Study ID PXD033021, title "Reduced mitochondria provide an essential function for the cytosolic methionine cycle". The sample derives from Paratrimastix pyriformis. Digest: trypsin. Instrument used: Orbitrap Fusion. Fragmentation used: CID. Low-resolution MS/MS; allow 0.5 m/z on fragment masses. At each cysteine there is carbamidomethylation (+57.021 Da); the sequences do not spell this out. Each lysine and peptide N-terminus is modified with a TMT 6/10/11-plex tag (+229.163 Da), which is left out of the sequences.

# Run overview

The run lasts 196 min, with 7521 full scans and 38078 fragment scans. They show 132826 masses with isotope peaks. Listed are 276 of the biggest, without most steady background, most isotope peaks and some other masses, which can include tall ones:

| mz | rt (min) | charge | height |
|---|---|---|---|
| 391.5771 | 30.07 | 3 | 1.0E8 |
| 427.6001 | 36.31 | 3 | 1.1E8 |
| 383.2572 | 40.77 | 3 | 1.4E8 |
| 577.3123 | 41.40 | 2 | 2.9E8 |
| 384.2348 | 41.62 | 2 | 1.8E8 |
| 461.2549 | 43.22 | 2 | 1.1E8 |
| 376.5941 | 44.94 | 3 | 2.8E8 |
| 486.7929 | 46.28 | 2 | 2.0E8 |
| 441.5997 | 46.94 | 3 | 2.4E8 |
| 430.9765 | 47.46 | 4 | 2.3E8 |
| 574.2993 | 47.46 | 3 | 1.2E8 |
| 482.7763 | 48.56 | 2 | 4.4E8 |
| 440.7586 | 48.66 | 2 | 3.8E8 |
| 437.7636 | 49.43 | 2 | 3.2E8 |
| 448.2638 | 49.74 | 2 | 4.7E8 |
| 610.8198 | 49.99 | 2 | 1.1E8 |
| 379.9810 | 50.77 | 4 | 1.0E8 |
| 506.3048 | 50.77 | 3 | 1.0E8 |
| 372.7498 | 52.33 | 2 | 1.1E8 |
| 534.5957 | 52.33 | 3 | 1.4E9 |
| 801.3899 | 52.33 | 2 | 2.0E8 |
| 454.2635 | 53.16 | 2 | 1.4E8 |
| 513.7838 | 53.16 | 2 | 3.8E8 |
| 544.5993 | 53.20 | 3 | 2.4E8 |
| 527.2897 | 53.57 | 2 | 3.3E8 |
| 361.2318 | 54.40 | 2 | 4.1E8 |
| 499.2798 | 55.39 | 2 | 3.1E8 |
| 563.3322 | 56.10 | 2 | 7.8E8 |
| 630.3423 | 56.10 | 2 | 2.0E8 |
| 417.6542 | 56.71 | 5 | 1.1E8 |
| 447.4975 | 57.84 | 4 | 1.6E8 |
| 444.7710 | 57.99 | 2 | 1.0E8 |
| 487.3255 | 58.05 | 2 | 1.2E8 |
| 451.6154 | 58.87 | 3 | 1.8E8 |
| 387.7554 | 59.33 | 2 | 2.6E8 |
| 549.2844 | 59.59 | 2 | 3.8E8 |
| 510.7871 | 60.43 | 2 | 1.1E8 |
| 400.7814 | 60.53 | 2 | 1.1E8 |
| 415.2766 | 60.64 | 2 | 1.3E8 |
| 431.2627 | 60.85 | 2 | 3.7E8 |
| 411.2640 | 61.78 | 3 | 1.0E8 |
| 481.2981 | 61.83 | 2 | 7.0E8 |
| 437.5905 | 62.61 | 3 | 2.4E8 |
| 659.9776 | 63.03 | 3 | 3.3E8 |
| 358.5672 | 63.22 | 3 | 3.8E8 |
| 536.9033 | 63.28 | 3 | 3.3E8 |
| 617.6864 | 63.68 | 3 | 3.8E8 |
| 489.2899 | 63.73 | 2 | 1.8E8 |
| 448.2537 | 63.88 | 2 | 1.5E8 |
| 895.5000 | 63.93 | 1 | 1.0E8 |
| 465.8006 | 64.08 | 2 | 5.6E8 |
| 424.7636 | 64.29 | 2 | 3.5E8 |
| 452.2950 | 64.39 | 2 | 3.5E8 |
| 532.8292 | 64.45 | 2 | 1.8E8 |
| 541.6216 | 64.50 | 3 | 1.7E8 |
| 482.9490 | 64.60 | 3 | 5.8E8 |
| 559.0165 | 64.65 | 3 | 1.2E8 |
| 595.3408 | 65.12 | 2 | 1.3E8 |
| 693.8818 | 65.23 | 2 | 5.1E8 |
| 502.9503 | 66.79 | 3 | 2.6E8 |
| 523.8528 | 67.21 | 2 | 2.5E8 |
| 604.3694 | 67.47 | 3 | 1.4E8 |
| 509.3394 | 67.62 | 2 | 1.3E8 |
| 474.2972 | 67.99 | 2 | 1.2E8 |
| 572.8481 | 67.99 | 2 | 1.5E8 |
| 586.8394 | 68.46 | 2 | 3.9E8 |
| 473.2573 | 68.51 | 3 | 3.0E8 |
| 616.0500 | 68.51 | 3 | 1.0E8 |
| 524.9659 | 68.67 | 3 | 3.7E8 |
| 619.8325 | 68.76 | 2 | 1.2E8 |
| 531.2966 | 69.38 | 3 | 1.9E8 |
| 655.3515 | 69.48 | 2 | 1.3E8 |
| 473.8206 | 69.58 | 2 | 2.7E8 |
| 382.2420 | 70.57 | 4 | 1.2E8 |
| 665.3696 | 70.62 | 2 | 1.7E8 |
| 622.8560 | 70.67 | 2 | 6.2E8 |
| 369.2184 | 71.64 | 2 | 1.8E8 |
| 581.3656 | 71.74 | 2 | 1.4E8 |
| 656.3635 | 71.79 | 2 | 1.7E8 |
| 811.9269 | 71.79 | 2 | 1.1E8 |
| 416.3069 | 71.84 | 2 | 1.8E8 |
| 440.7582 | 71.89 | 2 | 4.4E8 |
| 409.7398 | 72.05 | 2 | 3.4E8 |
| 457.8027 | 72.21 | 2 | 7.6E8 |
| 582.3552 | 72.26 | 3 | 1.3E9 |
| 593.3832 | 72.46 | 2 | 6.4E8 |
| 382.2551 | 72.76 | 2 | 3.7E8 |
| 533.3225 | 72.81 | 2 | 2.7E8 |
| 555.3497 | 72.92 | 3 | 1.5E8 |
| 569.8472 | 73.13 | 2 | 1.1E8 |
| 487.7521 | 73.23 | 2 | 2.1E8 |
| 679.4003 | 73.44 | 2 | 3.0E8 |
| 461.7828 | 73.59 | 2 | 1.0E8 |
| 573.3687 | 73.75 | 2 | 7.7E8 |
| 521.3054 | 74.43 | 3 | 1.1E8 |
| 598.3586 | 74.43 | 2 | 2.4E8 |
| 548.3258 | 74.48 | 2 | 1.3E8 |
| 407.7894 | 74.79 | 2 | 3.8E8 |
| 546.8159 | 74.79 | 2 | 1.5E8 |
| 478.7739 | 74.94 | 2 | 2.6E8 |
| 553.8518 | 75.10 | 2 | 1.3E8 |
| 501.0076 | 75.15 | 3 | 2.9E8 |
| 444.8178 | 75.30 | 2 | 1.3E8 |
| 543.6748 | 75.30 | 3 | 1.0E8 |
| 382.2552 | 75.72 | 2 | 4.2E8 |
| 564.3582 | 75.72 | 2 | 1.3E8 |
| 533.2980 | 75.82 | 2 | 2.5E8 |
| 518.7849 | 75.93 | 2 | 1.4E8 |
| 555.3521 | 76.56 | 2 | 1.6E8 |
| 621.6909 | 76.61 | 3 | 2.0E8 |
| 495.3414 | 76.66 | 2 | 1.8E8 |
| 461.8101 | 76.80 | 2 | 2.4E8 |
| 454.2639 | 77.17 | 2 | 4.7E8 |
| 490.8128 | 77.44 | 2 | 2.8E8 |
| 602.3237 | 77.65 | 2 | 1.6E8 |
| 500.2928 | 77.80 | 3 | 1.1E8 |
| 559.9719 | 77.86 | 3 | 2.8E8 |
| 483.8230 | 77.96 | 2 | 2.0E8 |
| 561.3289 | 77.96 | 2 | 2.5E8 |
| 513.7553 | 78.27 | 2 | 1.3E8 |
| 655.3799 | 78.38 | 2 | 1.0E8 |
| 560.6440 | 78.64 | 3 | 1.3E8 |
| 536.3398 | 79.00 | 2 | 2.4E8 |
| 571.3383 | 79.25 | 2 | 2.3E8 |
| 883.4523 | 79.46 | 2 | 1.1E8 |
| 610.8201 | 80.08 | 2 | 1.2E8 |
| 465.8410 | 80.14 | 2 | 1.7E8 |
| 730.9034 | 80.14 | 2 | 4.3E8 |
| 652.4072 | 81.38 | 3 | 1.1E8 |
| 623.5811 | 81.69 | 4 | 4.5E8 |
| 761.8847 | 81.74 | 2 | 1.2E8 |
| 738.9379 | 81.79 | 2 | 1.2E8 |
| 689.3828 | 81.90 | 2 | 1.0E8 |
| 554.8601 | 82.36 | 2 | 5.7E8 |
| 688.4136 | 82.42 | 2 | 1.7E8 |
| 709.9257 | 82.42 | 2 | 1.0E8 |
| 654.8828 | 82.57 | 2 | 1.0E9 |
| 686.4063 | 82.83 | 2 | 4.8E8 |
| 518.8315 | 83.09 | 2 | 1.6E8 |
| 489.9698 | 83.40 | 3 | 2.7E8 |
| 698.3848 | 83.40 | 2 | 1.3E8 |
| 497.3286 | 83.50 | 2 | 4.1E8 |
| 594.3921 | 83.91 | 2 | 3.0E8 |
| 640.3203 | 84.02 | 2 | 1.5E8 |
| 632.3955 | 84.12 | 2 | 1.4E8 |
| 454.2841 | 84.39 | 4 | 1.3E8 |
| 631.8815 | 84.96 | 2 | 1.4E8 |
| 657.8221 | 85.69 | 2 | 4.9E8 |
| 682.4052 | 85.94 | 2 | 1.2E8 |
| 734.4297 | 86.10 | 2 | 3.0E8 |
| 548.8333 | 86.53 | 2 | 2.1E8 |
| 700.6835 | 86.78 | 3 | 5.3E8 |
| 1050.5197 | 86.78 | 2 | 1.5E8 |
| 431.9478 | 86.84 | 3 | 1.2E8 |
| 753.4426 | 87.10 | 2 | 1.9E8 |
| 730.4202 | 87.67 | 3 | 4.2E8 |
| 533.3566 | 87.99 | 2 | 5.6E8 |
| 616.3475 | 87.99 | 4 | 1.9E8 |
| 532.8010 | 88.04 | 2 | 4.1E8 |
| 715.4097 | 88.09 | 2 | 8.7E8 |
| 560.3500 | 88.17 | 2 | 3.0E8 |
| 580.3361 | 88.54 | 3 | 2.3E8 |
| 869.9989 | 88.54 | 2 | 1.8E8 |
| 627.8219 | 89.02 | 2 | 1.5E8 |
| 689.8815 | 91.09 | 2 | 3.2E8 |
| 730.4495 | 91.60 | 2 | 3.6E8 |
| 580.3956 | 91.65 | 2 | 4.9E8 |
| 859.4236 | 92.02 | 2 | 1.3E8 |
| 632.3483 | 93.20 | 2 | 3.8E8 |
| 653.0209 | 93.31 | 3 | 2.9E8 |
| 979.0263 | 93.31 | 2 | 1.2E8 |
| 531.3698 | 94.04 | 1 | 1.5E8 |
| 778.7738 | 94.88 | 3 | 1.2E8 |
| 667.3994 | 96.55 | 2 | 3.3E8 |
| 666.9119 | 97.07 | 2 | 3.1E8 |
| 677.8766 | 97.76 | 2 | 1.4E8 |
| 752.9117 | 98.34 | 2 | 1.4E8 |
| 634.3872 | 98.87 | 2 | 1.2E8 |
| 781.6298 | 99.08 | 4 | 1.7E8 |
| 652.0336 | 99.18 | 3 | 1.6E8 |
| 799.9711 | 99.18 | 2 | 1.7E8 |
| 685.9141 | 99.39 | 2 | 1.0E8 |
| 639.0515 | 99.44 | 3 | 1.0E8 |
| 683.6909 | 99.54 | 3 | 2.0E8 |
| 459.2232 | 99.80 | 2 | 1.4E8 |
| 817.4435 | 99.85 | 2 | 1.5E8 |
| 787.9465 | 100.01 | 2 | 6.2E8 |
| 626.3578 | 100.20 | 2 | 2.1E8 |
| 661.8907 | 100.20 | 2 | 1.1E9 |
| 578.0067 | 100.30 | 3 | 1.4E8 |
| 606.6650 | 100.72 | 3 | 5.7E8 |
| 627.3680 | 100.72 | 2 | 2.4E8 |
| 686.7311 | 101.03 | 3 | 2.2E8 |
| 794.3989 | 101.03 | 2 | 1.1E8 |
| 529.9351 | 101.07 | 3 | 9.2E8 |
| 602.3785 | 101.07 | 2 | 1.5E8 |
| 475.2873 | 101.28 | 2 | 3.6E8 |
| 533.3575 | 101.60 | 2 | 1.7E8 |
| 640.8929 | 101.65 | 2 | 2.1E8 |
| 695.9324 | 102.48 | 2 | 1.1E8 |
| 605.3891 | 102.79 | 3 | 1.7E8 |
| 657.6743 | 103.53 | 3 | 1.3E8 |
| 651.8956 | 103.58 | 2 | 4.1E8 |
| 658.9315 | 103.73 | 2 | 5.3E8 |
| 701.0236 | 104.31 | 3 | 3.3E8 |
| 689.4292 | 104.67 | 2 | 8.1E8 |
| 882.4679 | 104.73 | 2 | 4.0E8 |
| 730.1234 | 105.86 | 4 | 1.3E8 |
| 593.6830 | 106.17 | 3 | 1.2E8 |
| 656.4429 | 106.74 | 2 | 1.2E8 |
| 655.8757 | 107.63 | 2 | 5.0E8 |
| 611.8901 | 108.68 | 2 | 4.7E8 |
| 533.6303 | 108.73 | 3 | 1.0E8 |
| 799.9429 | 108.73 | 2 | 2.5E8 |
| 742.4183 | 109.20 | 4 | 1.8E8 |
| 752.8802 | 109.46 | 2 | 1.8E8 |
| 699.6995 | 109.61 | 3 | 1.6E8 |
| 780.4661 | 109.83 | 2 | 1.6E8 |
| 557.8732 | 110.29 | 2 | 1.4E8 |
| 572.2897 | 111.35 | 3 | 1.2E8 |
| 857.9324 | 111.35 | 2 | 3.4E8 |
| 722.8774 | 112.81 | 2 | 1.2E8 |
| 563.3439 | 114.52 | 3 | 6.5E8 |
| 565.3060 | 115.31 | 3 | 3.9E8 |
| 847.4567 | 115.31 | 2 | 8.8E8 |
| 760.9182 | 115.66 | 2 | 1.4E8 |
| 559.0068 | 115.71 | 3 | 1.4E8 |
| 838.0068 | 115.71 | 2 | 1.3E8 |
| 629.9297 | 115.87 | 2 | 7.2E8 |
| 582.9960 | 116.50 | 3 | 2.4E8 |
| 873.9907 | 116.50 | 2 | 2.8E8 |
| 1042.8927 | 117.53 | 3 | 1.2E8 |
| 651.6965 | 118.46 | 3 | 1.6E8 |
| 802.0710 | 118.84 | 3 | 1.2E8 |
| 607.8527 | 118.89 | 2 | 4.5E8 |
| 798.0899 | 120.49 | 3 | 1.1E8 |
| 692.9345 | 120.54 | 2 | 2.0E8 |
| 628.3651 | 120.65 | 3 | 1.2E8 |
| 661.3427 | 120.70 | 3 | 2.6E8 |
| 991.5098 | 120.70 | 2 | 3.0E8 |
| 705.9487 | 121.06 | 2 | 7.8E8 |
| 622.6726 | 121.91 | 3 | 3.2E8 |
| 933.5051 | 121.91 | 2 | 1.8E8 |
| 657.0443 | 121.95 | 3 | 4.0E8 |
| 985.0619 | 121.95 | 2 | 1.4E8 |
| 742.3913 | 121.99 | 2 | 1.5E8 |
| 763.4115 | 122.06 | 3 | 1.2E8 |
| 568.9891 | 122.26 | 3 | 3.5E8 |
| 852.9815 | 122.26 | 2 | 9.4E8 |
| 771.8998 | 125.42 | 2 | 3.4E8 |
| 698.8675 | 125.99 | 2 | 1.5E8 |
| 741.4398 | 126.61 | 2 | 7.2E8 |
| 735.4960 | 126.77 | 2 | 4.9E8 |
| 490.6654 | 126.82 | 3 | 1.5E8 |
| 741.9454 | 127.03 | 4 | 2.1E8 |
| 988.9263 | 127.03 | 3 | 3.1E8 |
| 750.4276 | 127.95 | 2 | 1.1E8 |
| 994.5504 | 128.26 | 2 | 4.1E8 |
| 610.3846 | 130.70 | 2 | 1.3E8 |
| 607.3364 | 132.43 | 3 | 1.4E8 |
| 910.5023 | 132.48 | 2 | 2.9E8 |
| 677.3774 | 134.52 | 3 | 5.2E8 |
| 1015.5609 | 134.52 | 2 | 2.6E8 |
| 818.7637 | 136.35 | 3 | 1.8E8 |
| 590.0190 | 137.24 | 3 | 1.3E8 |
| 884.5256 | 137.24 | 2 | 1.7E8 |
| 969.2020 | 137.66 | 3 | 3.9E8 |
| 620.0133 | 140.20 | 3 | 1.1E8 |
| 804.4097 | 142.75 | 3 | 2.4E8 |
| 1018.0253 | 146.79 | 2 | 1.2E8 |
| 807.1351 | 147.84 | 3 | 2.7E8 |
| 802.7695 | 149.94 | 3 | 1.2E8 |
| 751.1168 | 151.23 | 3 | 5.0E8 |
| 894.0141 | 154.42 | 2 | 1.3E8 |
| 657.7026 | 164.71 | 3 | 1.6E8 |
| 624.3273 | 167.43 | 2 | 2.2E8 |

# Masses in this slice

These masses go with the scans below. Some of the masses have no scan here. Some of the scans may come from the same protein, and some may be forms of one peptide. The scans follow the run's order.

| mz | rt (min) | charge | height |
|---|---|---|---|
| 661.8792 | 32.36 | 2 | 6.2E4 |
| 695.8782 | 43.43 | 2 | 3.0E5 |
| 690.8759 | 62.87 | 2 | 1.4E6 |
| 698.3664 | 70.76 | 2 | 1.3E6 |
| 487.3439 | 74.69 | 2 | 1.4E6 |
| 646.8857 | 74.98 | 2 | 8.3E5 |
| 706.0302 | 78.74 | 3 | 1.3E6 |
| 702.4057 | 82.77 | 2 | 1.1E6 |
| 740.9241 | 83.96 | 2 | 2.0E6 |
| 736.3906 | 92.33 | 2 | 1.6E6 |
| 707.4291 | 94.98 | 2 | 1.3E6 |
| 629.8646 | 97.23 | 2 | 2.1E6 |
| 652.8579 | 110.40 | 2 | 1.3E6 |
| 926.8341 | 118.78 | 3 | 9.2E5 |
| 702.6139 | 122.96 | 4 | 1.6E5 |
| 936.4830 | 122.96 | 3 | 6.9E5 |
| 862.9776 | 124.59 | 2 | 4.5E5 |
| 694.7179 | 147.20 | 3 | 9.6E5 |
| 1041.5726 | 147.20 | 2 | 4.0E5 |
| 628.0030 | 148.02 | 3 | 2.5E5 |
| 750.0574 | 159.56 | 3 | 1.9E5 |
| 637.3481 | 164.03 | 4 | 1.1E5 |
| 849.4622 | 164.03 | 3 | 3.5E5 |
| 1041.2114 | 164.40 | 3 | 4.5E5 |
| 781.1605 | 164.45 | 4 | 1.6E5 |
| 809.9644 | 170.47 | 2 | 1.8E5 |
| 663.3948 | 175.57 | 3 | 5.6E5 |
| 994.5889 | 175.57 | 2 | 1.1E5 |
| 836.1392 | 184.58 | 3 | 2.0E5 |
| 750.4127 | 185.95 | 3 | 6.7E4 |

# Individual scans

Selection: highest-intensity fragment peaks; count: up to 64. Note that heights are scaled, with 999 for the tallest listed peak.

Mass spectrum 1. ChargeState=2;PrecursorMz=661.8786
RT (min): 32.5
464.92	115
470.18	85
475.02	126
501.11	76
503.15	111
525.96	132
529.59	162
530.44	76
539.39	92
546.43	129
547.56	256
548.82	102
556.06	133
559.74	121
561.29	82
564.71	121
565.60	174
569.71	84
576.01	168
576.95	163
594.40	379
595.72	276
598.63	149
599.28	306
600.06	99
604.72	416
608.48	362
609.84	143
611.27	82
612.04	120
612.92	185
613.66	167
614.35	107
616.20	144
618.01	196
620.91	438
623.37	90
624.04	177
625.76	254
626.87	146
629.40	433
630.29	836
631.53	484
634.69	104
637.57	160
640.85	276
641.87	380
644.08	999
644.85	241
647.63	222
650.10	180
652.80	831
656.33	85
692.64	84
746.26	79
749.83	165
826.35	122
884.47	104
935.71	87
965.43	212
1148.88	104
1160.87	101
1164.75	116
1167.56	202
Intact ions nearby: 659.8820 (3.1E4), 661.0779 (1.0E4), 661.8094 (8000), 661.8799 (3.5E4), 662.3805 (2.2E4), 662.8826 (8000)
Peak assignments: -
Candidate: no confident match

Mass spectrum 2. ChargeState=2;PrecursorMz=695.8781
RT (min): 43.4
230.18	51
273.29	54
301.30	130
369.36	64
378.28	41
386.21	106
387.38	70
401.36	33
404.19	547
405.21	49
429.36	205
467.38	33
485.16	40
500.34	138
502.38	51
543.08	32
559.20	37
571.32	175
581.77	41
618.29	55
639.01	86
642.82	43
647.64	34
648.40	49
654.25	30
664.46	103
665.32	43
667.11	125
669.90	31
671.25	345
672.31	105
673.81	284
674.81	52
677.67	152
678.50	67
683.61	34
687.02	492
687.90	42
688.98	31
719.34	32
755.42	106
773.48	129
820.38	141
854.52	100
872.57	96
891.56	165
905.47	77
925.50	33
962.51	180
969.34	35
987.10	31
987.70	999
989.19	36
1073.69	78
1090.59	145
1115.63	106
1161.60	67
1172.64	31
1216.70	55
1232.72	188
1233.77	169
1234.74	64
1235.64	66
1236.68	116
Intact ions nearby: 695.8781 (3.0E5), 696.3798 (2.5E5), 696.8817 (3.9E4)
Peak assignments:
* 404.19 = y3
* 618.29 = y5
* 719.34 = y6
* 820.38 = y7
* 891.56 = y8
* 962.51 = y9
* 1090.59 = y10
* 301.30 = b1
* 429.36 = b2
* 500.34 = b3
* 571.32 = b4
* 773.48 = b6
* 872.57 = b7
* 987.70 = b8
* 1115.63 = b9
* 1216.70 = b10
* 386.21 = y3-H2O
* 502.38 = y4-NH3
* 1073.69 = y10-NH3
* 755.42 = b6-H2O
* 854.52 = b7-H2O
* 273.29 = a1
* 401.36 = a2
* 687.02 = parent-H2O 2+
* 405.21 = y3 13C
Candidate: AQAATTVDQTR, probability 0.99
From: DNA double-strand break repair Rad50 ATPase (PAPYR_5885, A0ABQ8UKV2)

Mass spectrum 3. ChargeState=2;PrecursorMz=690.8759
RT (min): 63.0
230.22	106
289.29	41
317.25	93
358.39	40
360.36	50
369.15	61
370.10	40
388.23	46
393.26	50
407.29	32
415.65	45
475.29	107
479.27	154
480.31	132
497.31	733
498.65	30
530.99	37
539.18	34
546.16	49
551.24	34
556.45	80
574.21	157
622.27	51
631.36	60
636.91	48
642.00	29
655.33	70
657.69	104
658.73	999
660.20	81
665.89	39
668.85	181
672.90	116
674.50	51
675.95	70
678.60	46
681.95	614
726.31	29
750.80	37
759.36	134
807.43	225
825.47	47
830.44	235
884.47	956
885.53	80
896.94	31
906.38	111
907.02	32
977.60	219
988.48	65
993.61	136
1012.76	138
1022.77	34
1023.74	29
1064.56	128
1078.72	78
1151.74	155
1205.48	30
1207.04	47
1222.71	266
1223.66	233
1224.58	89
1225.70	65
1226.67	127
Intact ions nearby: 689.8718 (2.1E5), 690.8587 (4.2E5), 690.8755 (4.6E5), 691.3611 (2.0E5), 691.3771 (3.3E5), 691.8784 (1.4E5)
Peak assignments:
* 551.24 = y4
* 622.27 = y5
* 807.43 = y7
* 906.38 = y8
* 993.61 = y9
* 497.31 = y9 2+
* 1064.56 = y10
* 317.25 = b1
* 388.23 = b2
* 475.29 = b3
* 574.21 = b4
* 631.36 = b5
* 759.36 = b6
* 830.44 = b7
* 977.60 = b8
* 1078.72 = b9
* 556.45 = b4-H2O
* 289.29 = a1
* 360.36 = a2
* 681.95 = parent-H2O 2+
Candidate: SASVGQAFTQR, probability 0.99
From: DNA double-strand break repair Rad50 ATPase (PAPYR_5885, A0ABQ8UKV2)

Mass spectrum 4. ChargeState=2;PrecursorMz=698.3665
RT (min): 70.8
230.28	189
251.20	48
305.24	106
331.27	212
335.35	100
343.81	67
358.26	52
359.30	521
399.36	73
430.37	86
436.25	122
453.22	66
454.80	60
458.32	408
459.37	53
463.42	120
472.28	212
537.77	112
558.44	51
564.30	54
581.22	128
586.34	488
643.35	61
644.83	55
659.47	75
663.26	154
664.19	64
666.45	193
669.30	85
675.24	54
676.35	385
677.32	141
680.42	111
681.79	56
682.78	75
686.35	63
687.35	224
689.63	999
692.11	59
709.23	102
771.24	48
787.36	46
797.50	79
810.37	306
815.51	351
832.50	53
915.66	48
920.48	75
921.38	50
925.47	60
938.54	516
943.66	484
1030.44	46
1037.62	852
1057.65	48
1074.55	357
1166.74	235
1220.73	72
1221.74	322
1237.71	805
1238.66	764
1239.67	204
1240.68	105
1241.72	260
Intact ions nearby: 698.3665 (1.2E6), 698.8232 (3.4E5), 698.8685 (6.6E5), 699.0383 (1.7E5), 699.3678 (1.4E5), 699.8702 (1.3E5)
Peak assignments:
* 453.22 = y3
* 581.22 = y4
* 810.37 = y6
* 938.54 = y7
* 1037.62 = y8
* 359.30 = b1
* 458.32 = b2
* 586.34 = b3
* 687.35 = b4
* 815.51 = b5
* 943.66 = b6
* 1074.55 = b7
* 1221.74 = b8
* 305.24 = y2-NH3
* 436.25 = y3-NH3
* 564.30 = y4-NH3
* 920.48 = y7-H2O
* 797.50 = b5-H2O
* 925.47 = b6-H2O
* 1057.65 = b7-NH3
* 331.27 = a1
* 430.37 = a2
* 558.44 = a3
* 659.47 = a4
* 689.63 = parent-H2O 2+
* 459.37 = b2 13C
Candidate: EVQTQQMFR, probability 0.99
From: DNA double-strand break repair Rad50 ATPase (PAPYR_5885, A0ABQ8UKV2)

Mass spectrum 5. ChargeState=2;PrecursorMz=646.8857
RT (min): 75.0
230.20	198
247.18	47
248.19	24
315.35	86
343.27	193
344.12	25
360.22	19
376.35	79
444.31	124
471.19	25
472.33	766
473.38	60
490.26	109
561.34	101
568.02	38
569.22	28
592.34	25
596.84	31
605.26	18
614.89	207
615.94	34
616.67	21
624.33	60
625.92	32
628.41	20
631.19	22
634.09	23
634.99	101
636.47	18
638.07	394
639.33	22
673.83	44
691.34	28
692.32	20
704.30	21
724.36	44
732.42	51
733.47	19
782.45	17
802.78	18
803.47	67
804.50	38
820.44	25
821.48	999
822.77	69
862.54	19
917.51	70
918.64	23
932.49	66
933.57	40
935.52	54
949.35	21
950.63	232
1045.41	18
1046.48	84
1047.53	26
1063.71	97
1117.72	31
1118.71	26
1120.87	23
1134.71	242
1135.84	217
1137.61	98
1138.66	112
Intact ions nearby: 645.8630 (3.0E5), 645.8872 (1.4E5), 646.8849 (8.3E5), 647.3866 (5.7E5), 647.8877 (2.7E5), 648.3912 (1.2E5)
Peak assignments:
* 376.35 = y1
* 490.26 = y2
* 561.34 = y3
* 724.36 = y4
* 821.48 = y5
* 950.63 = y6
* 343.27 = b1
* 472.33 = b2
* 732.42 = b4
* 803.47 = b5
* 917.51 = b6
* 932.49 = y6-H2O
* 315.35 = a1
* 444.31 = a2
* 638.07 = parent-H2O 2+
* 733.47 = b4 13C
* 918.64 = b6 13C
Candidate: LEPYANK, probability 0.99
From: DNA double-strand break repair Rad50 ATPase (PAPYR_5885, A0ABQ8UKV2)

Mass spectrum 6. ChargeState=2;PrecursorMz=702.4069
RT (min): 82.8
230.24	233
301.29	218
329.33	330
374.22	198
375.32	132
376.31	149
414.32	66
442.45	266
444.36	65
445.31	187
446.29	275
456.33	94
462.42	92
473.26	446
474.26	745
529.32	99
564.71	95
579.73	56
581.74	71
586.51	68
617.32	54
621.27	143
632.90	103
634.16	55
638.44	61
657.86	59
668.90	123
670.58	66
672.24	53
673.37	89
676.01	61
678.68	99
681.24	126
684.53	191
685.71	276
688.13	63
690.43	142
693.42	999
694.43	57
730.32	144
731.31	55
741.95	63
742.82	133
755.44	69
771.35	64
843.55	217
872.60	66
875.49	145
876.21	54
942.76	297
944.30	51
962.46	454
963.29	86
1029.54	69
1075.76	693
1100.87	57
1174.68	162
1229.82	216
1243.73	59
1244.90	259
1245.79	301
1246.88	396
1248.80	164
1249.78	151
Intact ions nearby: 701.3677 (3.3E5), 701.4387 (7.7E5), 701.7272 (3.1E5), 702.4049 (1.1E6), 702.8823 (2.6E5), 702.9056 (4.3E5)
Peak assignments:
* 462.42 = y4
* 875.49 = y9
* 962.46 = y10
* 1075.76 = y11
* 329.33 = b1
* 442.45 = b2
* 529.32 = b3
* 586.51 = b4
* 673.37 = b5
* 730.32 = b6
* 843.55 = b7
* 942.76 = b8
* 1029.54 = b9
* 1100.87 = b10
* 1229.82 = b11
* 444.36 = y4-H2O
* 445.31 = y4-NH3
* 301.29 = a1
* 414.32 = a2
* 693.42 = parent-H2O 2+
* 731.31 = b6 13C
* 963.29 = y10 13C
Candidate: VISGSGLVSAER, probability 0.99
From: DNA double-strand break repair Rad50 ATPase (PAPYR_5885, A0ABQ8UKV2)

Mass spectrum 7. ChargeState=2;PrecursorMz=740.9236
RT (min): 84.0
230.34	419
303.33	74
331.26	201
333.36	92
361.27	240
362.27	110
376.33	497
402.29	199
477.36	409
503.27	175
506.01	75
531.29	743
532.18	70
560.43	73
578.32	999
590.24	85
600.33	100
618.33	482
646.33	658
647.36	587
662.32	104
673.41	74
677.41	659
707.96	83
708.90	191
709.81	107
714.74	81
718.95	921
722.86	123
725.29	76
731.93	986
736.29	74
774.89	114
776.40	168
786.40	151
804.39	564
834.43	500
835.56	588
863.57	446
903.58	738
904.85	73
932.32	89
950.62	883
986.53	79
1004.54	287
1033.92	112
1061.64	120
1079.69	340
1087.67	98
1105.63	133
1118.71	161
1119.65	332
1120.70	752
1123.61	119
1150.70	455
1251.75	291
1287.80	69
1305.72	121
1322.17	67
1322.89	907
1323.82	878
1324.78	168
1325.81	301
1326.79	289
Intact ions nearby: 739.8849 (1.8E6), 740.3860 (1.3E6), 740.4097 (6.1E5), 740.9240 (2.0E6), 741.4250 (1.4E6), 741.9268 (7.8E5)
Peak assignments:
* 376.33 = y1
* 477.36 = y2
* 578.32 = y3
* 677.41 = y4
* 863.57 = y5
* 950.62 = y6
* 1079.69 = y7
* 1150.70 = y8
* 331.26 = b1
* 402.29 = b2
* 531.29 = b3
* 618.33 = b4
* 804.39 = b5
* 903.58 = b6
* 1004.54 = b7
* 1105.63 = b8
* 560.43 = y3-H2O
* 1061.64 = y7-H2O
* 600.33 = b4-H2O
* 786.40 = b5-H2O
* 986.53 = b7-H2O
* 1087.67 = b8-H2O
* 303.33 = a1
* 503.27 = a3
* 731.93 = parent-H2O 2+
* 532.18 = b3 13C
Candidate: TAESWVTTK, probability 0.99
From: DNA double-strand break repair Rad50 ATPase (PAPYR_5885, A0ABQ8UKV2)

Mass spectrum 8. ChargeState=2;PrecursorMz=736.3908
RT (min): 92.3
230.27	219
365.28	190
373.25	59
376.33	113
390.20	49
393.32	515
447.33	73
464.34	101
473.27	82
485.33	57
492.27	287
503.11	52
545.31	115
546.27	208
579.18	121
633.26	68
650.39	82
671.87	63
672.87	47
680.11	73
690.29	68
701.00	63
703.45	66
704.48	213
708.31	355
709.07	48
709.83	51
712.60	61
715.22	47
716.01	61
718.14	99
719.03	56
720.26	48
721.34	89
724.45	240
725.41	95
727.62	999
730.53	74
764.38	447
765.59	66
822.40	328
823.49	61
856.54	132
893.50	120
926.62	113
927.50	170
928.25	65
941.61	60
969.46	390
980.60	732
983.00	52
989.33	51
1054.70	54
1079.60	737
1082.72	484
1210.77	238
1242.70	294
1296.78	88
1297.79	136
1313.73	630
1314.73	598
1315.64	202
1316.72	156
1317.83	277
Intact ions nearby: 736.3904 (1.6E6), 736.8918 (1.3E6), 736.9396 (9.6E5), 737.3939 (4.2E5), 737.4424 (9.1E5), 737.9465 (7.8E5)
Peak assignments:
* 390.20 = y3
* 650.39 = y5
* 764.38 = y6
* 893.50 = y7
* 447.33 = y7 2+
* 980.60 = y8
* 1079.60 = y9
* 393.32 = b1
* 492.27 = b2
* 579.18 = b3
* 708.31 = b4
* 822.40 = b5
* 969.46 = b6
* 1082.72 = b7
* 1210.77 = b8
* 1297.79 = b9
* 373.25 = y3-NH3
* 485.33 = y4-H2O
* 633.26 = y5-NH3
* 690.29 = b4-H2O
* 365.28 = a1
* 464.34 = a2
* 941.61 = a6
* 1054.70 = a7
* 727.62 = parent-H2O 2+
* 823.49 = b5 13C
Candidate: YVSENFLQSR, probability 0.99
From: DNA double-strand break repair Rad50 ATPase (PAPYR_5885, A0ABQ8UKV2)

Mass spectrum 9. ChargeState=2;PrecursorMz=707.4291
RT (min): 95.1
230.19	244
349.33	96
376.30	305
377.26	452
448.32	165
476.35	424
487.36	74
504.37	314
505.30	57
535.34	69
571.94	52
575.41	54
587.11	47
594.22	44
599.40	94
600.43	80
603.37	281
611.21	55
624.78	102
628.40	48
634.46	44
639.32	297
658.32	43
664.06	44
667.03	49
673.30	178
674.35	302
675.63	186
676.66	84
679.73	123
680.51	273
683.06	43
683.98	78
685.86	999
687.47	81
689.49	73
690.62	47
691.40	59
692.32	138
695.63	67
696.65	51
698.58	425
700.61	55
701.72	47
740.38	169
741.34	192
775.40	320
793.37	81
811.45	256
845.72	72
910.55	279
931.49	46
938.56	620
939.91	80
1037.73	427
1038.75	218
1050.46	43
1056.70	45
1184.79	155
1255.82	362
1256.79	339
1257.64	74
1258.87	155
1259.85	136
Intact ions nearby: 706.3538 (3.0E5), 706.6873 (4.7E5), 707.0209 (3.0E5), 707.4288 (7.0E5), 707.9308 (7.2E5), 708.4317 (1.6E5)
Peak assignments:
* 376.30 = y1
* 504.37 = y2
* 603.37 = y3
* 674.35 = y4
* 775.40 = y5
* 938.56 = y6
* 1037.73 = y7
* 377.26 = b1
* 476.35 = b2
* 639.32 = b3
* 740.38 = b4
* 811.45 = b5
* 910.55 = b6
* 487.36 = y2-NH3
* 793.37 = b5-H2O
* 349.33 = a1
* 448.32 = a2
* 698.58 = parent-H2O 2+
* 505.30 = y2 13C
* 1038.75 = y7 13C
Candidate: FVYTAVQK, probability 0.99
From: DNA double-strand break repair Rad50 ATPase (PAPYR_5885, A0ABQ8UKV2)

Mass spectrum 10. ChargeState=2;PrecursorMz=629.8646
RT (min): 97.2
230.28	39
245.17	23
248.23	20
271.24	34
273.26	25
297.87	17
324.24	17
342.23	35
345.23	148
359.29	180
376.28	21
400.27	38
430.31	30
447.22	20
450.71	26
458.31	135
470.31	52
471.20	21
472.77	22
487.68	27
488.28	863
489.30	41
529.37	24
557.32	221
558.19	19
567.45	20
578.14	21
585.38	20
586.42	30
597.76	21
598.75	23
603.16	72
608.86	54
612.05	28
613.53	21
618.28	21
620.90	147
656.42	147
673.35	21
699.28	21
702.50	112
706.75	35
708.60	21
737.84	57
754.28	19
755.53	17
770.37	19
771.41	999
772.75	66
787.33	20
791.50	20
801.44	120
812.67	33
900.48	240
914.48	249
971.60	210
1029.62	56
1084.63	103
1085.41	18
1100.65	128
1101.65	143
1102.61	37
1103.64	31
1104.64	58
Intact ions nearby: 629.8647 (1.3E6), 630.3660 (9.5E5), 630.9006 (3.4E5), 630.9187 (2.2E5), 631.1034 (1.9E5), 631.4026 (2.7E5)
Peak assignments:
* 359.29 = y3
* 488.28 = y4
* 702.50 = y6
* 801.44 = y7
* 914.48 = y8
* 345.23 = b1
* 458.31 = b2
* 557.32 = b3
* 656.42 = b4
* 771.41 = b5
* 900.48 = b6
* 971.60 = b7
* 1084.63 = b8
* 271.24 = y2-NH3
* 342.23 = y3-NH3
* 470.31 = y4-H2O
* 430.31 = a2
* 529.37 = a3
* 620.90 = parent-H2O 2+
* 489.30 = y4 13C
* 558.19 = b3 13C
Candidate: DLVVDEALR, probability 0.99
From: DNA double-strand break repair Rad50 ATPase (PAPYR_5885, A0ABQ8UKV2)

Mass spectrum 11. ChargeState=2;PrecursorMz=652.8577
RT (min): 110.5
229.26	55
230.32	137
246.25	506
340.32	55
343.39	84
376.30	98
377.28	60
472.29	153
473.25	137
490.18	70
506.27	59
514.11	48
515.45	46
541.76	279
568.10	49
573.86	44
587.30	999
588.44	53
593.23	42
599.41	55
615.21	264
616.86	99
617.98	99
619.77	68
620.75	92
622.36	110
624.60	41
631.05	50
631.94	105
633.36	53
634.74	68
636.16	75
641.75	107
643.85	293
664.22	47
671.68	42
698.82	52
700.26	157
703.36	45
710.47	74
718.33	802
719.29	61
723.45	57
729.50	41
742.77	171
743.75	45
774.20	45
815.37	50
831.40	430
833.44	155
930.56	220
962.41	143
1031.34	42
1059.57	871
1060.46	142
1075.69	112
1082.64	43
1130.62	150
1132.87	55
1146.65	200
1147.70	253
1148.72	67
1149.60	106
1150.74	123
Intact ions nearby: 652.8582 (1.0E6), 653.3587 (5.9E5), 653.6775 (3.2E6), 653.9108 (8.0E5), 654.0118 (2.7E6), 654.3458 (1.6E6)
Peak assignments:
* 246.25 = y2
* 718.33 = y6
* 833.44 = y7
* 962.41 = y8
* 343.39 = b1
* 472.29 = b2
* 587.30 = b3
* 831.40 = b5
* 930.56 = b6
* 1059.57 = b7
* 1130.62 = b8
* 815.37 = y7-H2O
* 643.85 = parent-H2O 2+
* 588.44 = b3 13C
* 719.29 = y6 13C
* 1060.46 = b7 13C
Candidate: LEDLMVEAR, probability 0.99
From: DNA double-strand break repair Rad50 ATPase (PAPYR_5885, A0ABQ8UKV2)

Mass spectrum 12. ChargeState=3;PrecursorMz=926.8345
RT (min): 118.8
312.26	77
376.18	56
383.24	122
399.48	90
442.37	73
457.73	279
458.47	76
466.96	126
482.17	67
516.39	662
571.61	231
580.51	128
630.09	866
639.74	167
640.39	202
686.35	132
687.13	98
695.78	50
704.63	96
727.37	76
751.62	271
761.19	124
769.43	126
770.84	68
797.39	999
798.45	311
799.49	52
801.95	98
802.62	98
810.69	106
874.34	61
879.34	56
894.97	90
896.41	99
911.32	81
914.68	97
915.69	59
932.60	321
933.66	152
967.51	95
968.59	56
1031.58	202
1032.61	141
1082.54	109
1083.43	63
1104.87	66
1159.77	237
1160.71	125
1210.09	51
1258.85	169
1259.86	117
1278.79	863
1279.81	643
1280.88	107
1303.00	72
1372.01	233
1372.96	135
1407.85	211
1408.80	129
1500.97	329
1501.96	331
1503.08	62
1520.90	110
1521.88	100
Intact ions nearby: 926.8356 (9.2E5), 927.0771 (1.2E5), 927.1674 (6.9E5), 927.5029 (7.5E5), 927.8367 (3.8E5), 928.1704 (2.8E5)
Peak assignments:
* 797.39 = y7
* 399.48 = y7 2+
* 967.51 = y9
* 1082.54 = y10
* 1278.79 = y12
* 639.74 = y12 2+
* 1407.85 = y13
* 704.63 = y13 2+
* 1520.90 = y14
* 761.19 = y14 2+
* 810.69 = y15 2+
* 1104.87 = y20 2+
* 442.37 = b2
* 769.43 = b5
* 932.60 = b6
* 466.96 = b6 2+
* 516.39 = b7 2+
* 1159.77 = b8
* 580.51 = b8 2+
* 1258.85 = b9
* 630.09 = b9 2+
* 1372.01 = b10
* 1500.97 = b11
* 1210.09 = b20 2+
* 1303.00 = b22 2+
* 914.68 = b6-H2O
* 798.45 = y7 13C
* 915.69 = b6-H2O 13C
* 933.66 = b6 13C
* 968.59 = y9 13C
* 1083.43 = y10 13C
* 1160.71 = b8 13C
* 1259.86 = b9 13C
* 1279.81 = y12 13C
* 1372.96 = b10 13C
* 1408.80 = y13 13C
* 1501.96 = b11 13C
* 1521.88 = y14 13C
Candidate: VIEPTYVQVIEPVDAVPTHTGER, probability 0.99
From: DNA double-strand break repair Rad50 ATPase (PAPYR_5885, A0ABQ8UKV2)

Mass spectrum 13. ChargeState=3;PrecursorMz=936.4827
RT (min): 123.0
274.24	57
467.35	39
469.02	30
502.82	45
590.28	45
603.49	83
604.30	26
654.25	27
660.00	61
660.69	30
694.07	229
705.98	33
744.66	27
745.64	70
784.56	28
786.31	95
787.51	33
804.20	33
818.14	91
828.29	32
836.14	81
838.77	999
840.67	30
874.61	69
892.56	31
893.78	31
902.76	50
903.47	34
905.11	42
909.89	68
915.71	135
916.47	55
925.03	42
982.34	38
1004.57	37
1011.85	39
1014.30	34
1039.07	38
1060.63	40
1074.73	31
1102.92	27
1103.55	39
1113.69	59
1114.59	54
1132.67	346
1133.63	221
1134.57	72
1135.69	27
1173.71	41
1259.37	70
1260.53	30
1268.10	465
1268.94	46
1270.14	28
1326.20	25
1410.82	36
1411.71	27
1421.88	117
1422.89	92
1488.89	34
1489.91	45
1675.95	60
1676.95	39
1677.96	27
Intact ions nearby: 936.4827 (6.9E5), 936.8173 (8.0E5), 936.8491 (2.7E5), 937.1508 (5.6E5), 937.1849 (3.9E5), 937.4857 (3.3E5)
Peak assignments:
* 1113.69 = y7
* 1410.82 = y10
* 705.98 = y10 2+
* 1675.95 = y13
* 838.77 = y13 2+
* 902.76 = y14 2+
* 1011.85 = y16 2+
* 590.28 = b4
* 786.31 = b6
* 1004.57 = b8
* 1132.67 = b9
* 915.71 = b7-H2O
* 1133.63 = b9 13C
* 1411.71 = y10 13C
Candidate: DSSAPVFAQPPAPVTVACEYDK, probability 0.90
From: DNA double-strand break repair Rad50 ATPase (PAPYR_5885, A0ABQ8UKV2)

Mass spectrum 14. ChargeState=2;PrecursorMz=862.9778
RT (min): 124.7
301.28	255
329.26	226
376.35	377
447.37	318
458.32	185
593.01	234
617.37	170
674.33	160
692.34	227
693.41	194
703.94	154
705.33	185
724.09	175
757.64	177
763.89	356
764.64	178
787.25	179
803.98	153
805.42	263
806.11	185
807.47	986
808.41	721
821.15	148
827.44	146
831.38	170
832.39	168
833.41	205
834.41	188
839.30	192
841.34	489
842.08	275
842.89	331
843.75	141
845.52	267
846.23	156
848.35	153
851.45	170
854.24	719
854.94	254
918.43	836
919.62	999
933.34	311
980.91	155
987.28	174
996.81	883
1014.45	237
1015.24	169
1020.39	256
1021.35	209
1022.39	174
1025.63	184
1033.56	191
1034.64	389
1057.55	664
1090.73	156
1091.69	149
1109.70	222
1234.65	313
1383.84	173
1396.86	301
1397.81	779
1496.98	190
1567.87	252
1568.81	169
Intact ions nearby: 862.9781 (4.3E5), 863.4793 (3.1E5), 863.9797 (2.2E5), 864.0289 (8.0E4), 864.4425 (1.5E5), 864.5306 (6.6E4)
Peak assignments:
* 617.37 = y5
* 805.42 = y7
* 918.43 = y8
* 1033.56 = y9
* 1396.86 = y12
* 329.26 = b1
* 692.34 = b4
* 807.47 = b5
* 674.33 = b4-H2O
* 1090.73 = b8-H2O
* 301.28 = a1
* 854.24 = parent-H2O 2+
Candidate: VYTVDLTSPMTLR, probability 0.99
From: DNA double-strand break repair Rad50 ATPase (PAPYR_5885, A0ABQ8UKV2)

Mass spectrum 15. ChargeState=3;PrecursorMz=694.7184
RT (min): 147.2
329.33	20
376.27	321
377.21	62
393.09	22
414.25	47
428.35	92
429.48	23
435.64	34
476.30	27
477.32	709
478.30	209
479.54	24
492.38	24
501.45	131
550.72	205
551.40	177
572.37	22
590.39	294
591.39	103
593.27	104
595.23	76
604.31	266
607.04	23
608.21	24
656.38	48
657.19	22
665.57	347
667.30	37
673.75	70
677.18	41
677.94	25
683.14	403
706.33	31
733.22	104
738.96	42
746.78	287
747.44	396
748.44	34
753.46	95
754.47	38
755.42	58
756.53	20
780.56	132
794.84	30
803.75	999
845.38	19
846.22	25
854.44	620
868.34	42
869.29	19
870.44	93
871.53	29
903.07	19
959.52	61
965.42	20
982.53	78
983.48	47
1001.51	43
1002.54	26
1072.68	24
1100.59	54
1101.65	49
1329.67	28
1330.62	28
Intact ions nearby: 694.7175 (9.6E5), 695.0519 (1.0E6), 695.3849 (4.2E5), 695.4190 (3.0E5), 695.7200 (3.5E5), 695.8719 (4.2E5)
Peak assignments:
* 376.27 = y1
* 477.32 = y2
* 590.39 = y3
* 753.46 = y4
* 982.53 = y6
* 607.04 = y8 2+
* 428.35 = b2
* 656.38 = b4
* 755.42 = b5
* 870.44 = b6
* 1001.51 = b7
* 501.45 = b7 2+
* 1100.59 = b8
* 550.72 = b8 2+
* 1329.67 = b10
* 665.57 = b10 2+
* 746.78 = b11 2+
* 803.75 = b12 2+
* 854.44 = b13 2+
* 572.37 = y3-H2O
* 429.48 = b2 13C
* 478.30 = y2 13C
* 591.39 = y3 13C
* 657.19 = b4 13C
* 754.47 = y4 13C
* 756.53 = b5 13C
* 871.53 = b6 13C
* 1002.54 = b7 13C
* 1330.62 = b10 13C
Candidate: VVPMVDMVNDYITK, probability 0.99
From: DNA double-strand break repair Rad50 ATPase (PAPYR_5885, A0ABQ8UKV2)

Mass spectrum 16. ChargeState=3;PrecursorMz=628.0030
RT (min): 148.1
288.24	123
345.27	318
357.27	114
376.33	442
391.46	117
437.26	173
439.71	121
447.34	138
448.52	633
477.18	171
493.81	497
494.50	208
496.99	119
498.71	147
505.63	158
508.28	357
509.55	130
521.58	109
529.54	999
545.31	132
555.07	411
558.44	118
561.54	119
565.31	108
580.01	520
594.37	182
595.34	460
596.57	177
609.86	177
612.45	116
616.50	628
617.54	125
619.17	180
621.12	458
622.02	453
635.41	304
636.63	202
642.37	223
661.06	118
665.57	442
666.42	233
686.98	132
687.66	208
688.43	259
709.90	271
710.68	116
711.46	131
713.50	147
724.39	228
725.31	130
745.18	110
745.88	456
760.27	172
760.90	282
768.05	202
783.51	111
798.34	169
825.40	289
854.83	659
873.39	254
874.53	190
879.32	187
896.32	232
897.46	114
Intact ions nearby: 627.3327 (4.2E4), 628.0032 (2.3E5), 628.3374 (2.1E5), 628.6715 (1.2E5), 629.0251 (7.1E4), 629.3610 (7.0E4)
Peak assignments:
* 288.24 = y2
* 345.27 = y3
* 508.28 = y4
* 595.34 = y5
* 724.39 = y6
* 825.40 = y7
* 448.52 = y8 2+
* 621.12 = y11 2+
* 642.37 = b4
* 713.50 = b5
* 873.39 = b6
* 493.81 = b7 2+
* 529.54 = b8 2+
* 580.01 = b9 2+
* 854.83 = b14 2+
* 635.41 = b10-H2O 2+
* 725.31 = y6 13C
Candidate: ADLLACLATESYGLR, probability 0.99
From: DNA double-strand break repair Rad50 ATPase (PAPYR_5885, A0ABQ8UKV2)

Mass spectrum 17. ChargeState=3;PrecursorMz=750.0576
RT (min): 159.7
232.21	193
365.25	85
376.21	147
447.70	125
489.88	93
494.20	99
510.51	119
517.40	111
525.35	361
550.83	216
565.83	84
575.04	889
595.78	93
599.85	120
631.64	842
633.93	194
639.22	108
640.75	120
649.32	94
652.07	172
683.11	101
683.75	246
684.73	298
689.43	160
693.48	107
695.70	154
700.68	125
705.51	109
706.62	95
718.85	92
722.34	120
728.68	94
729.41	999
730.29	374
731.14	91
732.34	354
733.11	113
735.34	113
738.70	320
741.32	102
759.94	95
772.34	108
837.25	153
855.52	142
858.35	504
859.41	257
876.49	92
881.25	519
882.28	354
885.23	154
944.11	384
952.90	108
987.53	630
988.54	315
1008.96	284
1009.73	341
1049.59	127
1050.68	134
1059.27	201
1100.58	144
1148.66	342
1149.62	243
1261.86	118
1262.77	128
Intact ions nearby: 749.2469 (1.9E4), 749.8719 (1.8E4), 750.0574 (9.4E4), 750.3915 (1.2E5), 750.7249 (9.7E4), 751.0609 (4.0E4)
Peak assignments:
* 232.21 = y2
* 729.41 = y7
* 365.25 = y7 2+
* 858.35 = y8
* 987.53 = y9
* 494.20 = y9 2+
* 1100.58 = y10
* 550.83 = y10 2+
* 684.73 = y13 2+
* 1049.59 = b7
* 525.35 = b7 2+
* 1148.66 = b8
* 575.04 = b8 2+
* 1261.86 = b9
* 631.64 = b9 2+
* 1008.96 = b16 2+
* 732.34 = b4-H2O
* 730.29 = y7 13C
* 859.41 = y8 13C
* 988.54 = y9 13C
* 1149.62 = b8 13C
Candidate: MLFEMPAVLEEPESAIGR, probability 0.90
From: DNA double-strand break repair Rad50 ATPase (PAPYR_5885, A0ABQ8UKV2)

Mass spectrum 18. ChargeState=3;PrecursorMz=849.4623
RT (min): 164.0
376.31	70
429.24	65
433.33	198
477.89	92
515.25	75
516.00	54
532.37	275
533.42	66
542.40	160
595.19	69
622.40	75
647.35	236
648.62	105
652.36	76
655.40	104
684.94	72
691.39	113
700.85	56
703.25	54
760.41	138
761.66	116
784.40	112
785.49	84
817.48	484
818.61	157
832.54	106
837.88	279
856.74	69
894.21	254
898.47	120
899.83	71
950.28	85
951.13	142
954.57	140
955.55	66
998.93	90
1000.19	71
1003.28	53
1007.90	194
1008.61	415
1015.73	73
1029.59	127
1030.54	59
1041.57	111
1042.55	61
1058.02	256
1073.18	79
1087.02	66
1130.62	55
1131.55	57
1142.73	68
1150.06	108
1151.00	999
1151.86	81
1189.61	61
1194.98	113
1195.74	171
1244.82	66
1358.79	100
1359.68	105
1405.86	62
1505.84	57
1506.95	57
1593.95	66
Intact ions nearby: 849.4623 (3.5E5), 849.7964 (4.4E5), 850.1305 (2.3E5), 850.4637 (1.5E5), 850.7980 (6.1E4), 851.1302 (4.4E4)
Peak assignments:
* 376.31 = y1
* 433.33 = y2
* 532.37 = y3
* 647.35 = y4
* 760.41 = y5
* 817.48 = y6
* 954.57 = y7
* 477.89 = y7 2+
* 1041.57 = y8
* 652.36 = y10 2+
* 1003.28 = y16 2+
* 1130.62 = y19 2+
* 429.24 = b3
* 542.40 = b4
* 655.40 = b5
* 784.40 = b6
* 898.47 = b7
* 1029.59 = b8
* 1142.73 = b9
* 622.40 = b10 2+
* 1358.79 = b11
* 1505.84 = b12
* 894.21 = b15 2+
* 950.28 = b16 2+
* 1007.90 = b17 2+
* 1058.02 = b18 2+
* 998.93 = b17-H2O 2+
* 533.42 = y3 13C
* 818.61 = y6 13C
* 955.55 = y7 13C
* 1030.54 = b8 13C
* 1042.55 = y8 13C
* 1359.68 = b11 13C
* 1506.95 = b12 13C
Candidate: GAALLENMLTDFSHGLDVGK, probability 0.99
From: DNA double-strand break repair Rad50 ATPase (PAPYR_5885, A0ABQ8UKV2)

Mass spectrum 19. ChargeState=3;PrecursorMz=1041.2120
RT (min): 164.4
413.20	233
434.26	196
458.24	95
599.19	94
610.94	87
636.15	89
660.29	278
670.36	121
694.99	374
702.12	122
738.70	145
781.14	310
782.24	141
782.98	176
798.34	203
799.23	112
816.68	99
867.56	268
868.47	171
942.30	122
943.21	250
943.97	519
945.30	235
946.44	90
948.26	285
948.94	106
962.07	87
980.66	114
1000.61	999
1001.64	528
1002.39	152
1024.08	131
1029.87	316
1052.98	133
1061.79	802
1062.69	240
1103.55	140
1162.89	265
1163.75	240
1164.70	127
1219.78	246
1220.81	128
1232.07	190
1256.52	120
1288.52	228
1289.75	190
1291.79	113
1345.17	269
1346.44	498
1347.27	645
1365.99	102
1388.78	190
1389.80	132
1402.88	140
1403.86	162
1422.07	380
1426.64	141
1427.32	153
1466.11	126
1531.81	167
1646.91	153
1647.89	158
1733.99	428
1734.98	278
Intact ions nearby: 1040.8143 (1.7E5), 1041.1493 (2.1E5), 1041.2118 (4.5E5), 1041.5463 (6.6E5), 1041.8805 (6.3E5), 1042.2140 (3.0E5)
Peak assignments:
* 434.26 = y4
* 660.29 = y6
* 816.68 = y8
* 1000.61 = y10
* 1291.79 = y12
* 1388.78 = y13
* 694.99 = y13 2+
* 738.70 = y14 2+
* 1162.89 = y21 2+
* 599.19 = b4
* 670.36 = b5
* 798.34 = b7
* 1103.55 = b10
* 1402.88 = b12
* 1531.81 = b13
* 1646.91 = b14
* 1733.99 = b15
* 867.56 = b15 2+
* 1061.79 = b18 2+
* 1232.07 = b22 2+
* 1288.52 = b23 2+
* 1345.17 = b24 2+
* 799.23 = b7 13C
* 1001.64 = y10 13C
* 1389.80 = y13 13C
* 1647.89 = b14 13C
* 1734.98 = b15 13C
Candidate: VGNVAGAFGTWLEDSPQYPSGVLLGTTR, probability 0.99
From: Uncharacterized protein (PAPYR_7806, A0ABQ8UC66)

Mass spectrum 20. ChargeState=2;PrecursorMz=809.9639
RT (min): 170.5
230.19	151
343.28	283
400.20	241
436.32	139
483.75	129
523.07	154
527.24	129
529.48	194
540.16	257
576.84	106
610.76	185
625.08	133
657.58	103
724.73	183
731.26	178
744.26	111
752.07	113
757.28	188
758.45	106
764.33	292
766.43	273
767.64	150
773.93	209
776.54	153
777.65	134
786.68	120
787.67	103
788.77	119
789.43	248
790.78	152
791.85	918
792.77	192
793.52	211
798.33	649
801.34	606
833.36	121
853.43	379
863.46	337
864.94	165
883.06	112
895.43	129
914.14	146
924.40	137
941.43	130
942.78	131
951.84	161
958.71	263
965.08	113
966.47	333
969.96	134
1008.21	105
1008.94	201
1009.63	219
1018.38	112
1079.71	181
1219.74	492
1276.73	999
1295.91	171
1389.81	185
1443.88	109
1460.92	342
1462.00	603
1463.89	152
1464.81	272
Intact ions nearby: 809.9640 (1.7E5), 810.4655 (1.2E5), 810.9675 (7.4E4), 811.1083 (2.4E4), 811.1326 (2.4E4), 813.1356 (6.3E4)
Peak assignments:
* 540.16 = y4
* 766.43 = y6
* 895.43 = y7
* 1009.63 = y8
* 1219.74 = y10
* 1276.73 = y11
* 343.28 = b1
* 400.20 = b2
* 853.43 = b6
* 966.47 = b7
* 1079.71 = b8
* 801.34 = parent-H2O 2+
Candidate: LGPLNEILSFMR, probability 0.99
From: DNA double-strand break repair Rad50 ATPase (PAPYR_5885, A0ABQ8UKV2)

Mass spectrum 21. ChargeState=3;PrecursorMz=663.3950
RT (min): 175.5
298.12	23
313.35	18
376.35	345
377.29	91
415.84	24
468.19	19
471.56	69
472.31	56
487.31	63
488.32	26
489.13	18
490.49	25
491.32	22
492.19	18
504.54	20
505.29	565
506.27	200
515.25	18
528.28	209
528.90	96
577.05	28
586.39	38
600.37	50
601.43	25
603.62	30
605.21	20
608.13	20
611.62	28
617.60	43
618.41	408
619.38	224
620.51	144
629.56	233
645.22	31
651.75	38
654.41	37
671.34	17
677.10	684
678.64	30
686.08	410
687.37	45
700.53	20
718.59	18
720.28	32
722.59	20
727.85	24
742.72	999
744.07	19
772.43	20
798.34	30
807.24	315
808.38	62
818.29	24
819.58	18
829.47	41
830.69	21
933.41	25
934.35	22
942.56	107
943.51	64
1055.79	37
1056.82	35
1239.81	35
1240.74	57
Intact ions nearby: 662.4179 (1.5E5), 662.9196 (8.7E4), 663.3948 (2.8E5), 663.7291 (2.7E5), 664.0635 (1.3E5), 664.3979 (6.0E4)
Peak assignments:
* 376.35 = y1
* 505.29 = y2
* 618.41 = y3
* 772.43 = b5
* 829.47 = b6
* 942.56 = b7
* 528.28 = b8 2+
* 629.56 = b10 2+
* 686.08 = b11 2+
* 742.72 = b12 2+
* 807.24 = b13 2+
* 487.31 = y2-H2O
* 677.10 = b11-H2O 2+
* 377.29 = y1 13C
* 506.27 = y2 13C
* 943.51 = b7 13C
Candidate: VQSLDGLIDSLLEK, probability 0.99
From: DNA double-strand break repair Rad50 ATPase (PAPYR_5885, A0ABQ8UKV2)

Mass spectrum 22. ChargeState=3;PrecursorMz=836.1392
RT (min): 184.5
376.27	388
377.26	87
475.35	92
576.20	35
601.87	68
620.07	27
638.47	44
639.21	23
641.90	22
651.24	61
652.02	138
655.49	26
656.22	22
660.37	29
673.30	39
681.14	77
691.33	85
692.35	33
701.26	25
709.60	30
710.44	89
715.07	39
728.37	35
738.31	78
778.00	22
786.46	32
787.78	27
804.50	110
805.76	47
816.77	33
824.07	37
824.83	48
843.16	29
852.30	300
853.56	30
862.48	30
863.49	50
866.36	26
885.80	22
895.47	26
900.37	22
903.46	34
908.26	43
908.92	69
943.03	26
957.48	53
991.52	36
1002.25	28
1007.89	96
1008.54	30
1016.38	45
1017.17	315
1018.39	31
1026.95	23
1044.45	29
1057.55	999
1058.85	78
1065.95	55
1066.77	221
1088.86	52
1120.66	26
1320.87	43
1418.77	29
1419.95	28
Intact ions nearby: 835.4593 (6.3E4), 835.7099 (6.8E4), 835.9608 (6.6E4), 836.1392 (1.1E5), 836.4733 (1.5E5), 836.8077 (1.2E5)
Peak assignments:
* 376.27 = y1
* 475.35 = y2
* 691.33 = y4
* 804.50 = y5
* 862.48 = b5
* 660.37 = b10 2+
* 1418.77 = b11
* 852.30 = b14 2+
* 786.46 = y5-H2O
* 1057.55 = b18-H2O 2+
* 1007.89 = b17-H2O 2+ or b17-NH3 2+
* 377.26 = y1 13C
* 692.35 = y4 13C
* 1419.95 = b11 13C
Candidate: IWDMSSGLTVVGQVLDTVK, probability 0.99
From: DNA double-strand break repair Rad50 ATPase (PAPYR_5885, A0ABQ8UKV2)

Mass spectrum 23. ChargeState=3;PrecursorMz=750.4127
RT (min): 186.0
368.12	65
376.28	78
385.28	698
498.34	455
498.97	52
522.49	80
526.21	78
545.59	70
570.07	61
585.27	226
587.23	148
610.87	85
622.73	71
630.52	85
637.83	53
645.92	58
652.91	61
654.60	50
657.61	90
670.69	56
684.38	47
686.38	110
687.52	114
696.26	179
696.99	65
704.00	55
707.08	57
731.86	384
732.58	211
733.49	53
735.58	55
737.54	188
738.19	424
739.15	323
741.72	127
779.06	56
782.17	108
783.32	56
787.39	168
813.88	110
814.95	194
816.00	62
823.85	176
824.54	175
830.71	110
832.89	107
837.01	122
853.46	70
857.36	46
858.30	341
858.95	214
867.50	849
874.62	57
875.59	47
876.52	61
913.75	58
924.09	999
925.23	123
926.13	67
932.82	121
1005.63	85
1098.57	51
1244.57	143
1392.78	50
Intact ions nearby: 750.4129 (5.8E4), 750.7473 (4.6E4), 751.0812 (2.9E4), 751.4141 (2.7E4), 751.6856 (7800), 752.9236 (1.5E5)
Peak assignments:
* 385.28 = y3
* 498.34 = y4
* 585.27 = y5
* 686.38 = y6
* 787.39 = y7
* 858.30 = y8
* 1005.63 = y9
* 630.52 = b3
* 587.23 = b8 2+
* 1244.57 = b9
* 622.73 = b9 2+
* 696.26 = b10 2+
* 731.86 = b11 2+
* 782.17 = b12 2+
* 832.89 = b13 2+
* 876.52 = b14 2+
* 932.82 = b15 2+
* 368.12 = y3-NH3
* 858.95 = y16-H2O 2+
* 687.52 = b10-H2O 2+
* 823.85 = b13-H2O 2+
* 924.09 = b15-H2O 2+
* 867.50 = b14-H2O 2+ or y16 2+
Candidate: VWDLMGLEAFATTSLPLR, probability 0.99
From: DNA double-strand break repair Rad50 ATPase (PAPYR_5885, A0ABQ8UKV2)

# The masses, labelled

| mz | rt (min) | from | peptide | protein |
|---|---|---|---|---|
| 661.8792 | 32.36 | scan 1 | unknown | - |
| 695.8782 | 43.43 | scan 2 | AQAATTVDQTR | DNA double-strand break repair Rad50 ATPase (A0ABQ8UKV2) |
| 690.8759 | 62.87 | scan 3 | SASVGQAFTQR | DNA double-strand break repair Rad50 ATPase (A0ABQ8UKV2) |
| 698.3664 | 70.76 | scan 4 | EVQTQQMFR | DNA double-strand break repair Rad50 ATPase (A0ABQ8UKV2) |
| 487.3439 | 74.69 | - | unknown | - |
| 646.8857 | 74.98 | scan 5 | LEPYANK | DNA double-strand break repair Rad50 ATPase (A0ABQ8UKV2) |
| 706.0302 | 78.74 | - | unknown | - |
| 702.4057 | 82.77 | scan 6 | VISGSGLVSAER | DNA double-strand break repair Rad50 ATPase (A0ABQ8UKV2) |
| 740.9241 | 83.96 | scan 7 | TAESWVTTK | DNA double-strand break repair Rad50 ATPase (A0ABQ8UKV2) |
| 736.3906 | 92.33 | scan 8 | YVSENFLQSR | DNA double-strand break repair Rad50 ATPase (A0ABQ8UKV2) |
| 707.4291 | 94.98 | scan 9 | FVYTAVQK | DNA double-strand break repair Rad50 ATPase (A0ABQ8UKV2) |
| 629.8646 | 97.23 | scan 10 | DLVVDEALR | DNA double-strand break repair Rad50 ATPase (A0ABQ8UKV2) |
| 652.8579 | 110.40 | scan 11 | LEDLMVEAR | DNA double-strand break repair Rad50 ATPase (A0ABQ8UKV2) |
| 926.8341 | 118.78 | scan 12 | VIEPTYVQVIEPVDAVPTHTGER | DNA double-strand break repair Rad50 ATPase (A0ABQ8UKV2) |
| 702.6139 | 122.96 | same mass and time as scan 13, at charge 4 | DSSAPVFAQPPAPVTVACEYDK | DNA double-strand break repair Rad50 ATPase (A0ABQ8UKV2) |
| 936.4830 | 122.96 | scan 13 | DSSAPVFAQPPAPVTVACEYDK | DNA double-strand break repair Rad50 ATPase (A0ABQ8UKV2) |
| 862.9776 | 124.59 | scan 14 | VYTVDLTSPMTLR | DNA double-strand break repair Rad50 ATPase (A0ABQ8UKV2) |
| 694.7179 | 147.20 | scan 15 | VVPMVDMVNDYITK | DNA double-strand break repair Rad50 ATPase (A0ABQ8UKV2) |
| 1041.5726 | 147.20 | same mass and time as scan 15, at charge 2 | VVPMVDMVNDYITK | DNA double-strand break repair Rad50 ATPase (A0ABQ8UKV2) |
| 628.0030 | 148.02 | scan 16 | ADLLACLATESYGLR | DNA double-strand break repair Rad50 ATPase (A0ABQ8UKV2) |
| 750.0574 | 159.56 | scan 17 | MLFEMPAVLEEPESAIGR | DNA double-strand break repair Rad50 ATPase (A0ABQ8UKV2) |
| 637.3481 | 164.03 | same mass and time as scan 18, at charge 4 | GAALLENMLTDFSHGLDVGK | DNA double-strand break repair Rad50 ATPase (A0ABQ8UKV2) |
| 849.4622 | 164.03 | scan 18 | GAALLENMLTDFSHGLDVGK | DNA double-strand break repair Rad50 ATPase (A0ABQ8UKV2) |
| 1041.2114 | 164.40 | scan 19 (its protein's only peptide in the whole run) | VGNVAGAFGTWLEDSPQYPSGVLLGTTR | Uncharacterized protein (A0ABQ8UC66) (rests on one peptide) |
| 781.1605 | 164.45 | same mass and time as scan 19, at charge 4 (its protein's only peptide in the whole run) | VGNVAGAFGTWLEDSPQYPSGVLLGTTR | Uncharacterized protein (A0ABQ8UC66) (rests on one peptide) |
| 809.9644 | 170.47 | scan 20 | LGPLNEILSFMR | DNA double-strand break repair Rad50 ATPase (A0ABQ8UKV2) |
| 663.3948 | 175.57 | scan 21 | VQSLDGLIDSLLEK | DNA double-strand break repair Rad50 ATPase (A0ABQ8UKV2) |
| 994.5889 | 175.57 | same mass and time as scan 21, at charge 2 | VQSLDGLIDSLLEK | DNA double-strand break repair Rad50 ATPase (A0ABQ8UKV2) |
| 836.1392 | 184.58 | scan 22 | IWDMSSGLTVVGQVLDTVK | DNA double-strand break repair Rad50 ATPase (A0ABQ8UKV2) |
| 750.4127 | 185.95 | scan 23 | VWDLMGLEAFATTSLPLR | DNA double-strand break repair Rad50 ATPase (A0ABQ8UKV2) |

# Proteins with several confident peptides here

- Scans 2, 3, 4, 5, 6, 7, 8, 9, 10, 11, 12, 13, 14, 15, 16, 17, 18, 20, 21, 22 and 23: 21 peptides of DNA double-strand break repair Rad50 ATPase (PAPYR_5885, A0ABQ8UKV2). These scans cover residues 815-823, 1933-1946, 1989-1995, 2081-2099, 2150-2160, 2264-2277, 2742-2750, 4408-4427, 4451-4459, 5472-5490, 6459-6469, 6549-6560, 6582-6589, 9057-9074, 10370-10382, 10727-10744, 10998-11020, 11095-11109, 11702-11713 and 11969-11990 of its 12595 residues.